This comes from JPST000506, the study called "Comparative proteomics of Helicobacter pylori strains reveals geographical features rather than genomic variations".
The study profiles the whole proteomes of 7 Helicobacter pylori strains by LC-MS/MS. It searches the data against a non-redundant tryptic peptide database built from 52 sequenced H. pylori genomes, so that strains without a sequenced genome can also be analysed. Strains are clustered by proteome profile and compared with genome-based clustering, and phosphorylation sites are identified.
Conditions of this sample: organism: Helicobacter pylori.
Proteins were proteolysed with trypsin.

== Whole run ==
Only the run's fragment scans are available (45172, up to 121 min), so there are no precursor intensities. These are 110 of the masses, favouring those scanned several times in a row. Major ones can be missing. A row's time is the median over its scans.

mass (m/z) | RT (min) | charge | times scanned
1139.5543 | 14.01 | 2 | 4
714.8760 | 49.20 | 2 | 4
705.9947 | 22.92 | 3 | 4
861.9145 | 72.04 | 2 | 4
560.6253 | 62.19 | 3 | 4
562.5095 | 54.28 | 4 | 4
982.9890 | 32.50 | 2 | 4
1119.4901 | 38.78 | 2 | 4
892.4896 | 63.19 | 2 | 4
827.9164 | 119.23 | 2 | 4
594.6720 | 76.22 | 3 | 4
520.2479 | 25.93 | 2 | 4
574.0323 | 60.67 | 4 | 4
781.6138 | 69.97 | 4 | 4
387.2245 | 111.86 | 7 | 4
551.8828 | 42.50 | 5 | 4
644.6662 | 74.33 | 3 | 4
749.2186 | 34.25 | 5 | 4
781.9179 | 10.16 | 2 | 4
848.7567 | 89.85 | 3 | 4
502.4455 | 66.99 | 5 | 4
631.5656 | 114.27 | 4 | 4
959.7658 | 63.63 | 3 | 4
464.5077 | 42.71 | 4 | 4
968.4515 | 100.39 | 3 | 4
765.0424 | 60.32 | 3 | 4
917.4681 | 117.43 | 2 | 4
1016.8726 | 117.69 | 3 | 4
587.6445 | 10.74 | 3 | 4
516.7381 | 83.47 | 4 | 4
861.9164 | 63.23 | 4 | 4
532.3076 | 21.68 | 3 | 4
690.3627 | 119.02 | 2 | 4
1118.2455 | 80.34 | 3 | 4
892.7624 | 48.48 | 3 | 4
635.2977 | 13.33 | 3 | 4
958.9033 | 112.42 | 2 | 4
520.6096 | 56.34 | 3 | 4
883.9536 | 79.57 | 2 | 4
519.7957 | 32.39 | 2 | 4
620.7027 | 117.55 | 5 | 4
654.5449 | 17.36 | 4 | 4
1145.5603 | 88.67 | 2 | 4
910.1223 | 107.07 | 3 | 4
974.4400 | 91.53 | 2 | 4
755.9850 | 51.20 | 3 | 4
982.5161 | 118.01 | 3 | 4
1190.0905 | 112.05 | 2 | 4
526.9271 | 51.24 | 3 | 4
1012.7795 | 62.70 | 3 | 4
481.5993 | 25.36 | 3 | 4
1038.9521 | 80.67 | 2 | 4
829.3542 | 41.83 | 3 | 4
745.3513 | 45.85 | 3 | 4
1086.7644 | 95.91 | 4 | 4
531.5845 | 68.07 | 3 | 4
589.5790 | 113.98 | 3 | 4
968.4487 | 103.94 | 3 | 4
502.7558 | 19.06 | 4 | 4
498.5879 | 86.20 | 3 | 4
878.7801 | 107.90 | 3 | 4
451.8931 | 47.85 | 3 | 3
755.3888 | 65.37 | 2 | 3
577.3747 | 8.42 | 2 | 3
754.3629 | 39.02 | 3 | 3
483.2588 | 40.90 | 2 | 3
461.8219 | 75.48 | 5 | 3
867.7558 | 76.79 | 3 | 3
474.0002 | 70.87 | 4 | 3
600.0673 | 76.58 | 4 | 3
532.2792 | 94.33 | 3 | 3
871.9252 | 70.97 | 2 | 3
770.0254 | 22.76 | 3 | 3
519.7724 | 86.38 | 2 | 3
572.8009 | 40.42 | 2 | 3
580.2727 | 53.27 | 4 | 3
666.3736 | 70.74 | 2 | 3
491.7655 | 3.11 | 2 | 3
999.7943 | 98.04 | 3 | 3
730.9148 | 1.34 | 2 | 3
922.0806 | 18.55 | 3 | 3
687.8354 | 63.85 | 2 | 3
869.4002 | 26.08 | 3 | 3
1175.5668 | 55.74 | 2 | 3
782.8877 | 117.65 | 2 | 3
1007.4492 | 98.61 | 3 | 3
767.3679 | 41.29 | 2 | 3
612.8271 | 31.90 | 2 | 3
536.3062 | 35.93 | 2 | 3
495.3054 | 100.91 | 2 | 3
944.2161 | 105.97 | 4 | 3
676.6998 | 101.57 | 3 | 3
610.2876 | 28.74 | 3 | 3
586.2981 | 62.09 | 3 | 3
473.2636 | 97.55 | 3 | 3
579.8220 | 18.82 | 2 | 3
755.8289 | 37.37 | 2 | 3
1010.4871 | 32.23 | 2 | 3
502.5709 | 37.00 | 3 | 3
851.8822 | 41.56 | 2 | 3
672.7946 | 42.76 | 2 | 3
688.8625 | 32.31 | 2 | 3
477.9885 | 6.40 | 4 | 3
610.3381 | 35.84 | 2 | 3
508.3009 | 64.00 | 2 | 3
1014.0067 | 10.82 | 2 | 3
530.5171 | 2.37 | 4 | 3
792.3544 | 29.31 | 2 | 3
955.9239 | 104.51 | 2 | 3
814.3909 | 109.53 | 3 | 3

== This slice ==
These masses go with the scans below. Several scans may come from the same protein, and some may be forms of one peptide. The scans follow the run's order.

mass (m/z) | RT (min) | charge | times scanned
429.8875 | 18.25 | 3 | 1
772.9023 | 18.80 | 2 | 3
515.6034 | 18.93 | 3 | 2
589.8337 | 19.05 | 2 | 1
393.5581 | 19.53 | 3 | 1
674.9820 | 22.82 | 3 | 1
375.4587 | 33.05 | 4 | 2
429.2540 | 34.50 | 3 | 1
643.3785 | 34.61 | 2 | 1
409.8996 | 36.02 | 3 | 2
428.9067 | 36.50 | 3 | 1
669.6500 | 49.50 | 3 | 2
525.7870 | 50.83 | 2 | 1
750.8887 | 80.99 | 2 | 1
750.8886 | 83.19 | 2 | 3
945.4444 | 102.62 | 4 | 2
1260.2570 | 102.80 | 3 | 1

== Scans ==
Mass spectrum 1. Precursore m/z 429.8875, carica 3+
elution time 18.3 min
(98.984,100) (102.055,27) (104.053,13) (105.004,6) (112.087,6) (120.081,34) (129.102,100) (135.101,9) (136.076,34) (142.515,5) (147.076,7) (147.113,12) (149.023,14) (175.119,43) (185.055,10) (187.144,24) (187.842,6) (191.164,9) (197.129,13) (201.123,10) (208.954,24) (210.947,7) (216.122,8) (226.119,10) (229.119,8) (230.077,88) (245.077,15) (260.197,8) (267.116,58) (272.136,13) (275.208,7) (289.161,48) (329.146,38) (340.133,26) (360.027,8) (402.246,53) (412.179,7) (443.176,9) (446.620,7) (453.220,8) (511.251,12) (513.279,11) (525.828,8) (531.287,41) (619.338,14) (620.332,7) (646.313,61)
Best candidate: DNVVTIDEINR
Confidence: very likely, 90%
Fragment ions: b2 = 230.077 | y5 = 646.313 | y3 = 402.246 | y2 = 289.161 | y1 = 175.119 | y4 = 531.287 | b3 = 329.146 | imm(E) = 102.055 | y2-NH3 = 272.136 | b5-H2O = 511.251 | y4-H2O = 513.279 | imm(R-NH3) = 112.087

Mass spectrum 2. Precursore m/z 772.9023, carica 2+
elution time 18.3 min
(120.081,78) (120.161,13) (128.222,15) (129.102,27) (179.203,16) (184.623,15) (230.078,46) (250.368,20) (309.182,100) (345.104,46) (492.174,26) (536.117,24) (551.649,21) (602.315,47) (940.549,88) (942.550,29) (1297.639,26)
Best candidate: NDDFLPIKPTEQK
Confidence: very likely, 90%
Fragment ions: y8 = 940.549 | imm(F) = 120.081 | y5 = 602.315 | b2 = 230.078 | b3 = 345.104 | y1-H2O = 129.102 | b4 = 492.174

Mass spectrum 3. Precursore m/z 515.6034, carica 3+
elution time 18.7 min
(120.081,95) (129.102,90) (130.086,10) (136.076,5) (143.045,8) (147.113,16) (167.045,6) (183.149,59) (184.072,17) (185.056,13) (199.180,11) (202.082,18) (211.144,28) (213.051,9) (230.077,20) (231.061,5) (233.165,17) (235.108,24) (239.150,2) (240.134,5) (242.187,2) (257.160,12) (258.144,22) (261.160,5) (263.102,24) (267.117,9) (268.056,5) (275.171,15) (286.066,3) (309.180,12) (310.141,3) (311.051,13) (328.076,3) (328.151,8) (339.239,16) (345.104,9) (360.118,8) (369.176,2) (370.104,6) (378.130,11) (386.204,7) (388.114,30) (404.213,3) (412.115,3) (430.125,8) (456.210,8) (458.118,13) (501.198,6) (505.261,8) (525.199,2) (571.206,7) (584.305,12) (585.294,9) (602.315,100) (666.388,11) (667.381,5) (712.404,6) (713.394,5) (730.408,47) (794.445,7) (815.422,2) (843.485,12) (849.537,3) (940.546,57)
Same neutral mass as scan 2, in a different charge state and at about the same time. Shared peaks include that scan's b2, b3, y5 and y8.
Best candidate: NDDFLPIKPTEQK
Confidence: near certain, 99%
Fragment ions: y5 = 602.315 | imm(F) = 120.081 | y1-H2O = 129.102 | int LP-CO = 183.149 | y8 = 940.546 | y6 = 730.408 | int LP = 211.144 | int DF-CO = 235.108 | int DF = 263.102 | y2-NH3 = 258.144 | b2 = 230.077 | a2 = 202.082 | int FL-CO = 233.165 | int PIK = 339.239 | y1 = 147.113 | y2 = 275.171 | y2-H2O = 257.160 | y5-H2O = 584.305 | int DDF = 378.130 | y1-NH3 = 130.086 | b2-NH3 = 213.051 | b3 = 345.104 | y4 = 505.261 | int PTE = 328.151 | int PTEQ = 456.210 | y3-H2O = 386.204 | y6-H2O = 712.404 | int DD = 231.061 | int FL = 261.160 | int PTE-H2O = 310.141 | y3 = 404.213 | b3-NH3 = 328.076 | int IK = 242.187

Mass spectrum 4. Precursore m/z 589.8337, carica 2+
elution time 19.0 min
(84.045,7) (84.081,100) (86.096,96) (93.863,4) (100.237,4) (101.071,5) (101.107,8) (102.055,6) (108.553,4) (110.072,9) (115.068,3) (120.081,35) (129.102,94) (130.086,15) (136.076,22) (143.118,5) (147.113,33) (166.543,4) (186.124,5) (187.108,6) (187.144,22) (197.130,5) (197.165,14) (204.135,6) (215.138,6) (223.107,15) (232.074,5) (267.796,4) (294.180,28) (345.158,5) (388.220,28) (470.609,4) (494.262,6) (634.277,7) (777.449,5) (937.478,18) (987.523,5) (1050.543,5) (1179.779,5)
Best candidate: KIC(+57.02)AIVAEFK
Confidence: near certain, 99%
Fragment ions: imm(K-NH3) = 84.081 | imm(L/I) = 86.096 | y1-H2O = 129.102 | imm(F) = 120.081 | y1 = 147.113 | y2 = 294.180 | y8 = 937.478 | y1-NH3 = 130.086 | a1 = 101.107 | imm(E-H2O) = 84.045 | y4 = 494.262 | imm(E) = 102.055 | int IC(+57.02)A = 345.158 | y7 = 777.449

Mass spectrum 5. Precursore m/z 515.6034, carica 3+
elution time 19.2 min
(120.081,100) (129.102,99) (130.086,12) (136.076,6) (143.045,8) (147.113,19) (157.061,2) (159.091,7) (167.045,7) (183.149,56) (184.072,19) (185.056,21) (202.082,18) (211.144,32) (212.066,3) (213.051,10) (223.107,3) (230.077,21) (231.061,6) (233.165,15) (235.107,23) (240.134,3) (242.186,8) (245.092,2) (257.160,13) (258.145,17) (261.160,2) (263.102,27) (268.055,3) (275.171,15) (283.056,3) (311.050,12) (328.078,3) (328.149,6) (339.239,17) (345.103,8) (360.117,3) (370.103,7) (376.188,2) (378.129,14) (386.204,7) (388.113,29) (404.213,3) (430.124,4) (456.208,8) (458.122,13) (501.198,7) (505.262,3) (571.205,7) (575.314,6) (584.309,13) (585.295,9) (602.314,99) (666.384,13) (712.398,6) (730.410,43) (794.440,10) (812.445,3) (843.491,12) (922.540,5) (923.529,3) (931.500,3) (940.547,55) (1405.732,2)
The same precursor as scan 3. The peaks in common include scan 3's b3, y1, y2, y3, y4, y5, y6 and y8.
Best candidate: NDDFLPIKPTEQK
Confidence: near certain, 99%
Fragment ions: imm(F) = 120.081 | y5 = 602.314 | y1-H2O = 129.102 | int LP-CO = 183.149 | y8 = 940.547 | y6 = 730.410 | int LP = 211.144 | int DF = 263.102 | int DF-CO = 235.107 | b2 = 230.077 | y1 = 147.113 | a2 = 202.082 | int PIK = 339.239 | y2-NH3 = 258.145 | y2 = 275.171 | int FL-CO = 233.165 | int DDF = 378.129 | y2-H2O = 257.160 | y5-H2O = 584.309 | int PIKPTE = 666.384 | y7 = 843.491 | y1-NH3 = 130.086 | b2-NH3 = 213.051 | b3 = 345.103 | int PTEQ = 456.208 | int IK = 242.186 | y3-H2O = 386.204 | y6-H2O = 712.398 | int DD = 231.061 | int PTE = 328.149 | y8-H2O = 922.540 | y4 = 505.262 | b2-H2O = 212.066 | y3 = 404.213 | b3-NH3 = 328.078 | int FL = 261.160 | int DFL = 376.188

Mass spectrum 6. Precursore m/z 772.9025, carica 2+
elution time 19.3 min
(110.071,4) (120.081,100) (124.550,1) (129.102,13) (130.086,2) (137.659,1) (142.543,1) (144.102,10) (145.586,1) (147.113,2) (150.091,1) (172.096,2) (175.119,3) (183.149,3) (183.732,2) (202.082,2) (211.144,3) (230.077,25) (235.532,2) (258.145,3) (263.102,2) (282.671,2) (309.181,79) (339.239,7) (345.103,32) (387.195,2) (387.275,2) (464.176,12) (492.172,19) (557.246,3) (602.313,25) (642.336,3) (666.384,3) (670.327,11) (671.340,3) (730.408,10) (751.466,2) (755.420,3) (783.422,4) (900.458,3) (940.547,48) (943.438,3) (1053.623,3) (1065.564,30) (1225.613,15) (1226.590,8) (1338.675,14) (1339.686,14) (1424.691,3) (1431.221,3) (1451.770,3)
The same precursor as scan 2. Shared peaks include that scan's b2, b3, b4, y5 and y8.
Best candidate: NDDFLPIKPTEQK
Confidence: near certain, 99%
Fragment ions: imm(F) = 120.081 | y8 = 940.547 | b3 = 345.103 | b2 = 230.077 | y5 = 602.313 | b4 = 492.172 | y1-H2O = 129.102 | a4 = 464.176 | y6 = 730.408 | int PIK = 339.239 | y2-NH3 = 258.145 | int PIKPTE = 666.384 | int LP-CO = 183.149 | y9 = 1053.623 | int LP = 211.144 | y1-NH3 = 130.086 | y1 = 147.113 | a2 = 202.082 | int DF = 263.102

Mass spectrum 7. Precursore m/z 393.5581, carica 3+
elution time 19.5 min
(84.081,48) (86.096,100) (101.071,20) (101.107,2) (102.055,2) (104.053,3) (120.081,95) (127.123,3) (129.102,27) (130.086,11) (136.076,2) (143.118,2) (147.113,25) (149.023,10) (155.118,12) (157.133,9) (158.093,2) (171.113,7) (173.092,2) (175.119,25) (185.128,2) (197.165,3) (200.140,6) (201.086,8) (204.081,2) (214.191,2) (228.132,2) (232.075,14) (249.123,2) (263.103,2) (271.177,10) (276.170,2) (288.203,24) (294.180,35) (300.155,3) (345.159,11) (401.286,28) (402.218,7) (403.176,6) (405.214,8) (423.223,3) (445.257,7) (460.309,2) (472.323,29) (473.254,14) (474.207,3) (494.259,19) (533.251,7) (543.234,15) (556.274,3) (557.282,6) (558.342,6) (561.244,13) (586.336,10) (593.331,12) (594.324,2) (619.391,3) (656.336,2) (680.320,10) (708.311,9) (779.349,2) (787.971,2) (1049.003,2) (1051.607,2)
The same neutral mass as scan 4, at another charge and at about the same time. The peaks in common include scan 4's y1, y2 and y4.
Best candidate: KIC(+57.02)AIVAEFK
Confidence: near certain, 99%
Fragment ions: imm(L/I) = 86.096 | imm(F) = 120.081 | imm(K-NH3) = 84.081 | y2 = 294.180 | y1-H2O = 129.102 | y1 = 147.113 | y4 = 494.259 | b4 = 473.254 | int C(+57.02)A = 232.075 | y5 = 593.331 | int IC(+57.02)A = 345.159 | y1-NH3 = 130.086 | b5 = 586.336 | int AI-CO = 157.133 | int AE = 201.086 | y3-H2O = 405.214 | b3 = 402.218 | int VA = 171.113 | a4 = 445.257 | a5 = 558.342 | int VAE = 300.155 | y3 = 423.223 | int AE-CO = 173.092 | imm(E) = 102.055 | y2-H2O = 276.170 | int VA-CO = 143.118 | a2 = 214.191 | a1 = 101.107 | int C(+57.02)A-CO = 204.081 | int AI = 185.128

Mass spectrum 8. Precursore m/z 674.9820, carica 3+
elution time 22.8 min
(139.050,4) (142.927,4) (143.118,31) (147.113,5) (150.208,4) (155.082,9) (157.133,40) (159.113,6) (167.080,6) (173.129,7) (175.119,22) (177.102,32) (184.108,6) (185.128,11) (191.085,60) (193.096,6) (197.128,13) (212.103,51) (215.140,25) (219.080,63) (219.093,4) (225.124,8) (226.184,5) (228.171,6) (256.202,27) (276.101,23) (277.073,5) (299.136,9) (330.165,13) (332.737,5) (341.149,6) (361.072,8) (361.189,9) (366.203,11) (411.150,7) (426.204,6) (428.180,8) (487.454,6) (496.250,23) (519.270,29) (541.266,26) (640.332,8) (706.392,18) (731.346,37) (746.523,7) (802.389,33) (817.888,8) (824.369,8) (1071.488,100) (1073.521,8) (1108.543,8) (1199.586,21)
Best candidate: M(+15.99)AGLNADEDRNNPISSFR
Confidence: very likely, 90%
Fragment ions: b2 = 219.080 | a2 = 191.085 | b3-CH4SO = 212.103 | y4 = 496.250 | b3 = 276.101 | y1 = 175.119 | y6 = 706.392 | b2-CH4SO = 155.082
Likely interfering peptide: AIPNSELVKPGDAPDAC(+57.02)LR/3 at m/z 675.01, with b2 = 185.128 | y4 = 519.270 | y6 = 731.346 | y7 = 802.389 | y10 = 1071.488 | y11 = 1199.586

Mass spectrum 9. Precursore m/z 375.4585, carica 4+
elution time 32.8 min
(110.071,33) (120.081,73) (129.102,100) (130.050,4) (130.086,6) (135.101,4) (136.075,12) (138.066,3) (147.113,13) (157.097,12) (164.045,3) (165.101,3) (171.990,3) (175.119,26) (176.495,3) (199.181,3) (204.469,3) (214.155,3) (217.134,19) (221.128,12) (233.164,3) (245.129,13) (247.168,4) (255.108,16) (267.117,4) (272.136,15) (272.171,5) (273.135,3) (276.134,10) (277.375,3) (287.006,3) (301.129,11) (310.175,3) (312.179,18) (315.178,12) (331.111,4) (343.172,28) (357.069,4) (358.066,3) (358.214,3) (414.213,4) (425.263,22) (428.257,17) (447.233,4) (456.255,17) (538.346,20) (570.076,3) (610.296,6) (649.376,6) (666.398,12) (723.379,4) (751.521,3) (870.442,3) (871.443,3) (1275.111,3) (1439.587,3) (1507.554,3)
Best candidate: DRALETFQIIHR
Confidence: near certain, 99%
Fragment ions: imm(F) = 120.081 | imm(H) = 110.071 | b3 = 343.172 | y1 = 175.119 | y3 = 425.263 | y4 = 538.346 | y2 = 312.179 | b4 = 456.255 | b2-NH3 = 255.108 | b2 = 272.136 | y5 = 666.398 | a3 = 315.178 | int FQ = 276.134 | y5-NH3 = 649.376

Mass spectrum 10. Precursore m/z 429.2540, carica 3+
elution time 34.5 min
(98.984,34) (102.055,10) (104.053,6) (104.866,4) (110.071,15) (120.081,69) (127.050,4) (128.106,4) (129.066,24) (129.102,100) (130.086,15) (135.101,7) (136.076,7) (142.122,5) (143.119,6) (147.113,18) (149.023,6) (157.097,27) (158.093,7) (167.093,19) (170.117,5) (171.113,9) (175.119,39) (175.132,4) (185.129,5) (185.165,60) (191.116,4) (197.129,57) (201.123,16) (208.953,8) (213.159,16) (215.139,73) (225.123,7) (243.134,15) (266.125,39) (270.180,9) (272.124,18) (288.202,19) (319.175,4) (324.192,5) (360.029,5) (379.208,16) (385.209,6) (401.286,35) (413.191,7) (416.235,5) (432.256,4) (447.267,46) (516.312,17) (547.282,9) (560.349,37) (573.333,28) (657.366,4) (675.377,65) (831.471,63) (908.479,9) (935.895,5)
Best candidate: EIVIGVDLGSRK
Confidence: toss-up, 50%
Lower-ranked matches: EIVIGVDIGSRK [toss-up, 50%]
Fragment ions for the leading candidate: y1-H2O = 129.102 | a2 = 215.139 | y6 = 675.377 | y8 = 831.471 | y4 = 447.267 | y5 = 560.349 | y1 = 147.113 | int GVD = 272.124 | y1-NH3 = 130.086 | b2 = 243.134 | a1 = 102.055 | int VIG = 270.180 | b2-H2O = 225.123 | int IGVD = 385.209 | b3-H2O = 324.192 | y8++ = 416.235 | y6-H2O = 657.366

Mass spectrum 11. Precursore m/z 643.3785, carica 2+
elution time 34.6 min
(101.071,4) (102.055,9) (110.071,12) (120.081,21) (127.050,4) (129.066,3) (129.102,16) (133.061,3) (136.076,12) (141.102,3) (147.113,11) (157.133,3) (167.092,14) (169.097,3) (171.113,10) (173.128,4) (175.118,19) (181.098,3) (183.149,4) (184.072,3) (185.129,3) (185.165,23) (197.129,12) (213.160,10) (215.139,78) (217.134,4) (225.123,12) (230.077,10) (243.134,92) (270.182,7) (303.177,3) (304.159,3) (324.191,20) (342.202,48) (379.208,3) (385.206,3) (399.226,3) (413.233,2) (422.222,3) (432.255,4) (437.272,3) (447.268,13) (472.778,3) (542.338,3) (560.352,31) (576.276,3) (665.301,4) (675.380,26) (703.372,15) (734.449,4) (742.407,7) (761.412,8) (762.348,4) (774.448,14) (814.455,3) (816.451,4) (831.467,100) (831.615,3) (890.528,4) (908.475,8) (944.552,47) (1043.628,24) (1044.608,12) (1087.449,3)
Best candidate: EIVIGVDLGSRK
Confidence: toss-up, 50%
Lower-ranked matches: EIVIGVDIGSRK [toss-up, 50%]
Fragment ions for the leading candidate: y8 = 831.467 | b2 = 243.134 | a2 = 215.139 | b3 = 342.202 | y9 = 944.552 | y5 = 560.352 | y6 = 675.380 | y10 = 1043.628 | int IV-CO = 185.165 | b3-H2O = 324.191 | y1-H2O = 129.102 | y7 = 774.448 | y4 = 447.268 | b2-H2O = 225.123 | y1 = 147.113 | int IV = 213.160 | int IG = 171.113 | a1 = 102.055 | int VIG = 270.182 | y9++ = 472.778 | b4-H2O = 437.272 | y5-H2O = 542.338 | int IGVD = 385.206

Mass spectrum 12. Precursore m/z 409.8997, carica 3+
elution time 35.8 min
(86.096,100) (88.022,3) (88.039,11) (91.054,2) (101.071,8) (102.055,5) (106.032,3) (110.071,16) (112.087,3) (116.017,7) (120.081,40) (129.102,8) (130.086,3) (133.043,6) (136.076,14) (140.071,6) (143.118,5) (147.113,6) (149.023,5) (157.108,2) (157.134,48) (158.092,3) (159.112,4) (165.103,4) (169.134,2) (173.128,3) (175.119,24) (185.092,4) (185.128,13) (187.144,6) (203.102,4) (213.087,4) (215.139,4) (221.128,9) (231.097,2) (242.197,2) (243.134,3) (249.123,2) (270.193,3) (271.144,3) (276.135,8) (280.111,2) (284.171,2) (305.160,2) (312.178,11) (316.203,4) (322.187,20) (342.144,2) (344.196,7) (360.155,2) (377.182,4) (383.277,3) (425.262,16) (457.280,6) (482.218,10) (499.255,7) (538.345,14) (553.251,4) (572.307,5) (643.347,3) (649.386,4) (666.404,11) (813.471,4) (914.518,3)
Against scan 9, the neutral mass is about 271.13 Da lighter. Shared peaks include that scan's y1, y2, y3, y4 and y5. Shifted by that mass: that scan's b4 to 185.128 (b2 here).
Best candidate: ALETFQIIHR
Confidence: near certain, 99%
Fragment ions: imm(L/I) = 86.096 | a2 = 157.134 | imm(F) = 120.081 | y1 = 175.119 | imm(H) = 110.071 | y3 = 425.262 | y4 = 538.345 | b2 = 185.128 | y2 = 312.178 | y5 = 666.404 | int TF-CO = 221.128 | imm(Q) = 101.071 | int FQ = 276.135 | imm(E) = 102.055 | y6 = 813.471 | int ET-H2O = 213.087 | int LE-CO = 215.139 | int ET-CO = 203.102 | int TFQ = 377.182 | y7 = 914.518 | int LE = 243.134 | y1-NH3 = 158.092 | imm(R-NH3) = 112.087 | int ET = 231.097 | y1-H2O = 157.108 | int TF = 249.123

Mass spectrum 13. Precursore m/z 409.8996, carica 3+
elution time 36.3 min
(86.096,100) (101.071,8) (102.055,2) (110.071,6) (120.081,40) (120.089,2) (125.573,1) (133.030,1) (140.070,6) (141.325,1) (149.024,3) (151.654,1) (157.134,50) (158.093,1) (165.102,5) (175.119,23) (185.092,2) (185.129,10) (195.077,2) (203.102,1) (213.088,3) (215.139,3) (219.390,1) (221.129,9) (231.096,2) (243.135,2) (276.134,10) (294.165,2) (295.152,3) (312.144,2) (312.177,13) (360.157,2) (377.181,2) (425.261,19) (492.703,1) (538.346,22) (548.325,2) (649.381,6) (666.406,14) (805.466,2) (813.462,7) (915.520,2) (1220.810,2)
Same precursor as scan 12. Shared peaks include that scan's b2, y1, y2, y3, y4 and y5.
Best candidate: ALETFQIIHR
Confidence: near certain, 99%
Fragment ions: imm(L/I) = 86.096 | a2 = 157.134 | imm(F) = 120.081 | y1 = 175.119 | y4 = 538.346 | y3 = 425.261 | y5 = 666.406 | y2 = 312.177 | int FQ = 276.134 | b2 = 185.129 | imm(Q) = 101.071 | y5-NH3 = 649.381 | imm(H) = 110.071 | int ET-H2O = 213.088 | int LE-CO = 215.139 | y2-NH3 = 295.152 | int TFQ = 377.181 | imm(E) = 102.055 | int LE = 243.135 | int ET = 231.096 | y2-H2O = 294.165 | int ET-CO = 203.102 | y1-NH3 = 158.093

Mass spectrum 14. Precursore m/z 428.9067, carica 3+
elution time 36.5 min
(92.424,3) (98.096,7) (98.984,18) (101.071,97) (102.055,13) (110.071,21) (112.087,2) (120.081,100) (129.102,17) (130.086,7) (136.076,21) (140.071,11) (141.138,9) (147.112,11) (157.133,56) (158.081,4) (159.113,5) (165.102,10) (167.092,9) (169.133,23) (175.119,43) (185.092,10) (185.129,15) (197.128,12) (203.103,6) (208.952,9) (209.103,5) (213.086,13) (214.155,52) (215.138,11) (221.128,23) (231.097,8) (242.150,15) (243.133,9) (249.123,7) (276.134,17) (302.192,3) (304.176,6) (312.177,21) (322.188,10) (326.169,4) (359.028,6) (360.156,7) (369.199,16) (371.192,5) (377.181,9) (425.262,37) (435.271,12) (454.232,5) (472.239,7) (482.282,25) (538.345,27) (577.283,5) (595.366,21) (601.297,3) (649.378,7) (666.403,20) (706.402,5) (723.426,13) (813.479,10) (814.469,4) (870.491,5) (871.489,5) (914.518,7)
Against scan 12, this peptide measures about 57.02 Da heavier. Shared peaks include scan 12's y1, y2, y3, y4, y5, y6 and y7. Shifted by that mass: that scan's b2 to 242.150.
Best candidate: (+57.02)-ALETFQIIHR
Confidence: likely, 65%
Lower-ranked matches: ALE(+57.02)TFQIIHR [long shot, 5%]
Fragment ions for the leading candidate: imm(F) = 120.081 | a1 = 101.071 | a2 = 214.155 | y1 = 175.119 | y3 = 425.262 | y4 = 538.345 | int TF-CO = 221.128 | imm(H) = 110.071 | y2 = 312.177 | y5 = 666.403 | int FQ = 276.134 | b2 = 242.150 | int ET-H2O = 213.086 | imm(E) = 102.055 | int LE-CO = 215.138 | y6 = 813.479 | int TFQ = 377.181 | int LE = 243.133 | int ET = 231.097 | b4 = 472.239 | y5-NH3 = 649.378 | int TF = 249.123 | y7 = 914.518 | int ET-CO = 203.103 | b4-H2O = 454.232 | b3 = 371.192 | b5-H2O = 601.297 | imm(R-NH3) = 112.087

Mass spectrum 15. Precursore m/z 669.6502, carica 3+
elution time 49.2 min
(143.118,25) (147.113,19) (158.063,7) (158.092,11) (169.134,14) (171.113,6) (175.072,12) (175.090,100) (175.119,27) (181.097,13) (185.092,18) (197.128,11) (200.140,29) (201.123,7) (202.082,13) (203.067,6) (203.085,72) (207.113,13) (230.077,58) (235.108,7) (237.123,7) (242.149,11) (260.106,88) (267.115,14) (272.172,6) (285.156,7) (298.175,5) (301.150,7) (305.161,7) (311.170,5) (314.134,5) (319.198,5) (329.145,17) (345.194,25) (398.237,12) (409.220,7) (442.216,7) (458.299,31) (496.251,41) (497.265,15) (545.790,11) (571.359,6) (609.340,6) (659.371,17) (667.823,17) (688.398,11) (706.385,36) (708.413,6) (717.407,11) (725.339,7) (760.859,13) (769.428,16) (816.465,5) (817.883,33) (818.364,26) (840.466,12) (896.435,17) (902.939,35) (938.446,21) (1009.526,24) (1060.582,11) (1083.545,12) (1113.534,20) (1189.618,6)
Compared with scan 8, the neutral mass is about 16.00 Da lighter. Shared peaks include scan 8's y1, y4 and y6. Moved by the same mass: scan 8's b2 to 203.085, b3 to 260.106.
Best candidate: MAGLNADEDRNNPISSFR
Confidence: near certain, 99%
Fragment ions: a2 = 175.090 | b3 = 260.106 | b2 = 203.085 | y4 = 496.251 | y6 = 706.385 | y16++ = 902.939 | y14++ = 817.883 | y1 = 175.119 | int GL-CO = 143.118 | y17++ = 938.446 | y11++ = 667.823 | int SF-CO = 207.113 | y13++ = 760.859 | int SS = 175.072 | y1-NH3 = 158.092 | y9++ = 545.790 | int AGL = 242.149 | int IS = 201.123 | y3 = 409.220 | int GLN = 285.156 | y2-NH3 = 305.161 | y12++ = 725.339 | int SF = 235.108 | int GL = 171.113 | y5 = 609.340 | int PIS = 298.175

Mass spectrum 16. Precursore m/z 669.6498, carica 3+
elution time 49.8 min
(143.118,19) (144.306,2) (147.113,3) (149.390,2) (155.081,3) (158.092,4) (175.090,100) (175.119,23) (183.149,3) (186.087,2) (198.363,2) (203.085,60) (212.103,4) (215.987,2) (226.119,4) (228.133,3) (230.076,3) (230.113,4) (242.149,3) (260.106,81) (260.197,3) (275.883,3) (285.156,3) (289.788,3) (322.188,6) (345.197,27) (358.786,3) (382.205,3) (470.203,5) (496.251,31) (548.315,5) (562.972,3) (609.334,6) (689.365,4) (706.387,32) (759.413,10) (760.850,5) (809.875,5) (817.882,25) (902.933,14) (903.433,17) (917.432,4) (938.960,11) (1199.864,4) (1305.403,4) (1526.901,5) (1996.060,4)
The same precursor as scan 15. Shared peaks include that scan's b3, y1, y4, y5, y6, y13++, y14++ and y16++.
Best candidate: MAGLNADEDRNNPISSFR
Confidence: near certain, 99%
Fragment ions: a2 = 175.090 | b3 = 260.106 | b2 = 203.085 | y6 = 706.387 | y4 = 496.251 | y14++ = 817.882 | y1 = 175.119 | y16++ M+1 = 903.433 | y16++ = 902.933 | y2 = 322.188 | y5 = 609.334 | b5-NH3 = 470.203 | y13++ = 760.850 | y1-NH3 = 158.092 | int NP = 212.103 | y6-NH3 = 689.365 | int AGL = 242.149 | int LN = 228.133 | int GLN = 285.156 | int NA = 186.087

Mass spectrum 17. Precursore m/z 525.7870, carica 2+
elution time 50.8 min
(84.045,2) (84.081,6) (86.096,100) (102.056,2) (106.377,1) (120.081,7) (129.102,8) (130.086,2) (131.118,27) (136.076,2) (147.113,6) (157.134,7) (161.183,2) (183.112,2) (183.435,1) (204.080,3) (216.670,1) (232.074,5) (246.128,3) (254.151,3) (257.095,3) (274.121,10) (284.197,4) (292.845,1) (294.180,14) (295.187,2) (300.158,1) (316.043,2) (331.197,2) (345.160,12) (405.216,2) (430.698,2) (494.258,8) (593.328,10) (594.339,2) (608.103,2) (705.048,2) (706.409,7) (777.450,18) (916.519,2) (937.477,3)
Compared with scan 7, this peptide measures about 128.09 Da lighter. The peaks in common include scan 7's y1, y2, y4 and y5. Moved by the same mass: scan 7's b3 to 274.121 (b2 here), b4 to 345.160 (b3 here).
Best candidate: IC(+57.02)AIVAEFK
Confidence: near certain, 99%
Fragment ions: imm(L/I) = 86.096 | y7 = 777.450 | y2 = 294.180 | b3 = 345.160 | b2 = 274.121 | y5 = 593.328 | y4 = 494.258 | y1-H2O = 129.102 | y6 = 706.409 | imm(F) = 120.081 | imm(K-NH3) = 84.081 | y1 = 147.113 | int C(+57.02)A = 232.074 | int AIV = 284.197 | y8 = 937.477 | int C(+57.02)A-CO = 204.080 | a2 = 246.128 | y1-NH3 = 130.086 | y3-H2O = 405.216 | imm(E-H2O) = 84.045 | imm(E) = 102.056

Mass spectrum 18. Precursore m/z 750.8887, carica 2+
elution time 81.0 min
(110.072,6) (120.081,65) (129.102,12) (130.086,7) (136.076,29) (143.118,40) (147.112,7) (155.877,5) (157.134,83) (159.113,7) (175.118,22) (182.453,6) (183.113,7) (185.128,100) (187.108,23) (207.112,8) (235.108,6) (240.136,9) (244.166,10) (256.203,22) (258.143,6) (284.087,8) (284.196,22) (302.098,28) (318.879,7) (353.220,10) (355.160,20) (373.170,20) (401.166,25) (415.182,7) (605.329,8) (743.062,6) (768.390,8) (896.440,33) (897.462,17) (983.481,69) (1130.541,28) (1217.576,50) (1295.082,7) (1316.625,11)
Best candidate: AIVSFSGAYTESIR
Confidence: near certain, 99%
Fragment ions: b2 = 185.128 | a2 = 157.134 | y9 = 983.481 | imm(F) = 120.081 | y11 = 1217.576 | b9 = 896.440 | imm(Y) = 136.076 | y10 = 1130.541 | int VS = 187.108 | a3 = 256.203 | b3 = 284.196 | y1 = 175.118 | y12 = 1316.625 | b4-H2O = 353.220 | b6 = 605.329 | int SF-CO = 207.112 | y6 = 768.390 | int VS-CO = 159.113 | int SF = 235.108

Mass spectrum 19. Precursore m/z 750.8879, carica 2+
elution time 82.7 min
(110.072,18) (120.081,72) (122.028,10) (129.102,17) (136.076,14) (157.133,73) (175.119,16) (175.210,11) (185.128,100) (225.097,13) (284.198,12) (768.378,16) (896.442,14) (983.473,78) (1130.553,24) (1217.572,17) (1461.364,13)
Same precursor as scan 18, but 2 min later. Shared peaks include that scan's b2, b3, b9, y1, y6, y9, y10 and y11.
Best candidate: AIVSFSGAYTESIR
Confidence: near certain, 99%
Fragment ions: b2 = 185.128 | y9 = 983.473 | a2 = 157.133 | imm(F) = 120.081 | y10 = 1130.553 | y11 = 1217.572 | y6 = 768.378 | y1 = 175.119 | b9 = 896.442 | imm(Y) = 136.076 | b3 = 284.198

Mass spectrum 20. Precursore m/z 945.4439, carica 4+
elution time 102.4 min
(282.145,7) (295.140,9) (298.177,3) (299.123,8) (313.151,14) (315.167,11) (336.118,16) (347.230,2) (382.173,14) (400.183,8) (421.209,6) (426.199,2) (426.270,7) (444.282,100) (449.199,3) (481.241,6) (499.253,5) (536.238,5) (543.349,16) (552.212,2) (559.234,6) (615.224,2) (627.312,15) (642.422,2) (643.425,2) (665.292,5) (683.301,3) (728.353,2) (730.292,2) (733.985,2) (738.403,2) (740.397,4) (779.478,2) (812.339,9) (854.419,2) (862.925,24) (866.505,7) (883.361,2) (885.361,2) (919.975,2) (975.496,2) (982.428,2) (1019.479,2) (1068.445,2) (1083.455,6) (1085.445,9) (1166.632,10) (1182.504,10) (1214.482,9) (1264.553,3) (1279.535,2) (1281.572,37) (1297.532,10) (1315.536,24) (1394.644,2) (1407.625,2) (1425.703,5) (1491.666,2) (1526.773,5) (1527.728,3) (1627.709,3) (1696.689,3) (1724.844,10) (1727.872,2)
Best candidate: YGDLSFESGEETPSQSVQIPTTGSDGNESHVVPLSK
Confidence: near certain, 99%
Fragment ions: y4 = 444.282 | y17++ = 862.925 | b12 = 1315.536 | y5 = 543.349 | b3 = 336.118 | int PSQSVQ = 627.312 | int PSQ = 313.151 | int QSV = 315.167 | y17 = 1724.844 | y11 = 1166.632 | b12-H2O = 1297.532 | int PSQ-H2O = 295.140 | b7 = 812.339 | b11 = 1214.482 | b10 = 1085.445 | int PSQS = 400.183 | y4-H2O = 426.270 | y8 = 866.505 | a4 = 421.209 | int PTTGSD = 559.234 | y14 = 1425.703 | b5 = 536.238 | int PSQSV = 499.253 | b6-H2O = 665.292 | y15 = 1526.773 | b6 = 683.301 | int PLS = 298.177 | b16-H2O = 1696.689 | b4 = 449.199 | y3 = 347.230 | y7 = 779.478 | y17-NH3++ = 854.419 | y6 = 642.422

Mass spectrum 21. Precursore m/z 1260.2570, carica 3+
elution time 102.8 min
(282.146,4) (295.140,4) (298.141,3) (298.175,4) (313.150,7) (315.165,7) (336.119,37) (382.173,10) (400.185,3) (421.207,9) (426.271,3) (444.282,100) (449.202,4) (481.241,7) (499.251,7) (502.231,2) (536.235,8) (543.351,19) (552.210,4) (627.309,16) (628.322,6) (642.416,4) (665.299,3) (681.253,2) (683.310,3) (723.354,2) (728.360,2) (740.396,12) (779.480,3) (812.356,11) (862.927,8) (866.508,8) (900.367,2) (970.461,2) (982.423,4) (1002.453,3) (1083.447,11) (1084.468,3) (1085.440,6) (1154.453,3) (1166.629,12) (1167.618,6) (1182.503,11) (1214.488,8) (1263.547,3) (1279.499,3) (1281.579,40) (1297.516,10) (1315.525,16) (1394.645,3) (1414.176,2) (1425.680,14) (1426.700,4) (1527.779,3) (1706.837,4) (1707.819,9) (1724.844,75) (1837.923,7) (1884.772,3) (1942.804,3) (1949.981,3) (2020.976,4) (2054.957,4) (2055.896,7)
Same neutral mass as scan 20, at another charge and at about the same time. Shared peaks include that scan's y5, y6, y7, y8, y11, y14, y17 and y17++.
Best candidate: YGDLSFESGEETPSQSVQIPTTGSDGNESHVVPLSK
Confidence: very likely, 90%
Fragment ions: y4 = 444.282 | y17 = 1724.844 | b3 = 336.119 | y5 = 543.351 | b12 = 1315.525 | int PSQSVQ = 627.309 | y14 = 1425.680 | y11 = 1166.629 | b7 = 812.356 | b12-H2O = 1297.516 | a4 = 421.207 | y17-NH3 = 1707.819 | b11 = 1214.488 | b5 = 536.235 | y8 = 866.508 | y17++ = 862.927 | int QSV = 315.165 | int PSQSV = 499.251 | y18 = 1837.923 | int PSQ = 313.150 | b10 = 1085.440 | y17-H2O = 1706.837 | y6 = 642.416 | int PLS = 298.175 | b4 = 449.202 | b19 = 2054.957 | int PSQ-H2O = 295.140 | y4-H2O = 426.271 | y7 = 779.480 | int PSQS = 400.185 | b6-H2O = 665.299 | b6 = 683.310

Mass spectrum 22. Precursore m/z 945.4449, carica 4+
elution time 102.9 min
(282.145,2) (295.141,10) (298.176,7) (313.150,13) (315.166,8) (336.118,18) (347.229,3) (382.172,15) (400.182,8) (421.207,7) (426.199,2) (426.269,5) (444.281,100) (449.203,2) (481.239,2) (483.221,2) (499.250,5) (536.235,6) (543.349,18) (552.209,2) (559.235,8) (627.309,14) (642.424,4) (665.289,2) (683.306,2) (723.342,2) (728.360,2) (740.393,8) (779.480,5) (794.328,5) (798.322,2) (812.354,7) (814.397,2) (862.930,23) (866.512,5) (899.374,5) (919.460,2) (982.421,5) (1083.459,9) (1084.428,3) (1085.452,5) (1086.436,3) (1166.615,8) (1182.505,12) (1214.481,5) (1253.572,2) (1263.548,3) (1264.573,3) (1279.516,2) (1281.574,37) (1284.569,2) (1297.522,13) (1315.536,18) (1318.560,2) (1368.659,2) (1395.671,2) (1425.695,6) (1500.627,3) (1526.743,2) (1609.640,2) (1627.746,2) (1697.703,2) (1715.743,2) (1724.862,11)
The same neutral mass as scan 21, in a different charge state and at about the same time. Shared peaks include that scan's y5, y6, y7, y8, y11, y14, y17 and y17++.
Best candidate: YGDLSFESGEETPSQSVQIPTTGSDGNESHVVPLSK
Confidence: near certain, 99%
Fragment ions: y4 = 444.281 | y17++ = 862.930 | b3 = 336.118 | b12 = 1315.536 | y5 = 543.349 | int PSQSVQ = 627.309 | b12-H2O = 1297.522 | int PSQ = 313.150 | y17 = 1724.862 | int PSQ-H2O = 295.141 | y11 = 1166.615 | int QSV = 315.166 | int PSQS = 400.182 | int PTTGSD = 559.235 | int PLS = 298.176 | b7 = 812.354 | a4 = 421.207 | y14 = 1425.695 | b5 = 536.235 | b10 = 1085.452 | b11 = 1214.481 | int PSQSV = 499.250 | y8 = 866.512 | b7-H2O = 794.328 | b8 = 899.374 | y7 = 779.480 | y4-H2O = 426.269 | y6 = 642.424 | y3 = 347.229 | y15 = 1526.743 | b16-NH3 = 1697.703 | b4 = 449.203 | y13 = 1368.659 | b6 = 683.306 | b6-H2O = 665.289 | y18++ = 919.460 | y16++ = 814.397 | b15-H2O = 1609.640

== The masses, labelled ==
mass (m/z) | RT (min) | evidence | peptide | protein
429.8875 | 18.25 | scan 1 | DNVVTIDEINR | ftsA
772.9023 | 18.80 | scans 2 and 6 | NDDFLPIKPTEQK | ftsA
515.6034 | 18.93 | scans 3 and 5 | NDDFLPIKPTEQK | ftsA
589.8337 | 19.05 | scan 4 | KIC(+57.02)AIVAEFK | ftsA
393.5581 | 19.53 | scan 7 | KIC(+57.02)AIVAEFK | ftsA
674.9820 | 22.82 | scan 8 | M(+15.99)AGLNADEDRNNPISSFR | ftsA
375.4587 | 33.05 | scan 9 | DRALETFQIIHR | a variant or close relative of ftsA
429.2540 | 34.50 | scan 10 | EIVIGVDLGSRK (I or L uncertain) | ftsA
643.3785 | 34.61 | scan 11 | EIVIGVDLGSRK (I or L uncertain) | ftsA
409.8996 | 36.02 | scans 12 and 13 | ALETFQIIHR | a variant or close relative of ftsA
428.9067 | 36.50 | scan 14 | (+57.02)-ALETFQIIHR (uncertain) | a variant or close relative of ftsA, if the peptide is right
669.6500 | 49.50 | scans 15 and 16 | MAGLNADEDRNNPISSFR | ftsA
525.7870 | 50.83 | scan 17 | IC(+57.02)AIVAEFK | ftsA
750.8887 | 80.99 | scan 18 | AIVSFSGAYTESIR | ftsA
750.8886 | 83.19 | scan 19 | AIVSFSGAYTESIR | ftsA
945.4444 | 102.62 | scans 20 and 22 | YGDLSFESGEETPSQSVQIPTTGSDGNESHVVPLSK | a variant or close relative of ftsA
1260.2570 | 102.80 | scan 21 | YGDLSFESGEETPSQSVQIPTTGSDGNESHVVPLSK | a variant or close relative of ftsA

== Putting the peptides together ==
- Scans 1, 2, 3, 4, 5, 6, 7, 8, 9, 10, 11, 12, 13, 15, 16, 17, 18, 19, 20, 21 and 22: 10 peptides of Cell division protein FtsA (ftsA, Q9ZKM3) or of its close relatives. Scan 14 may belong here too.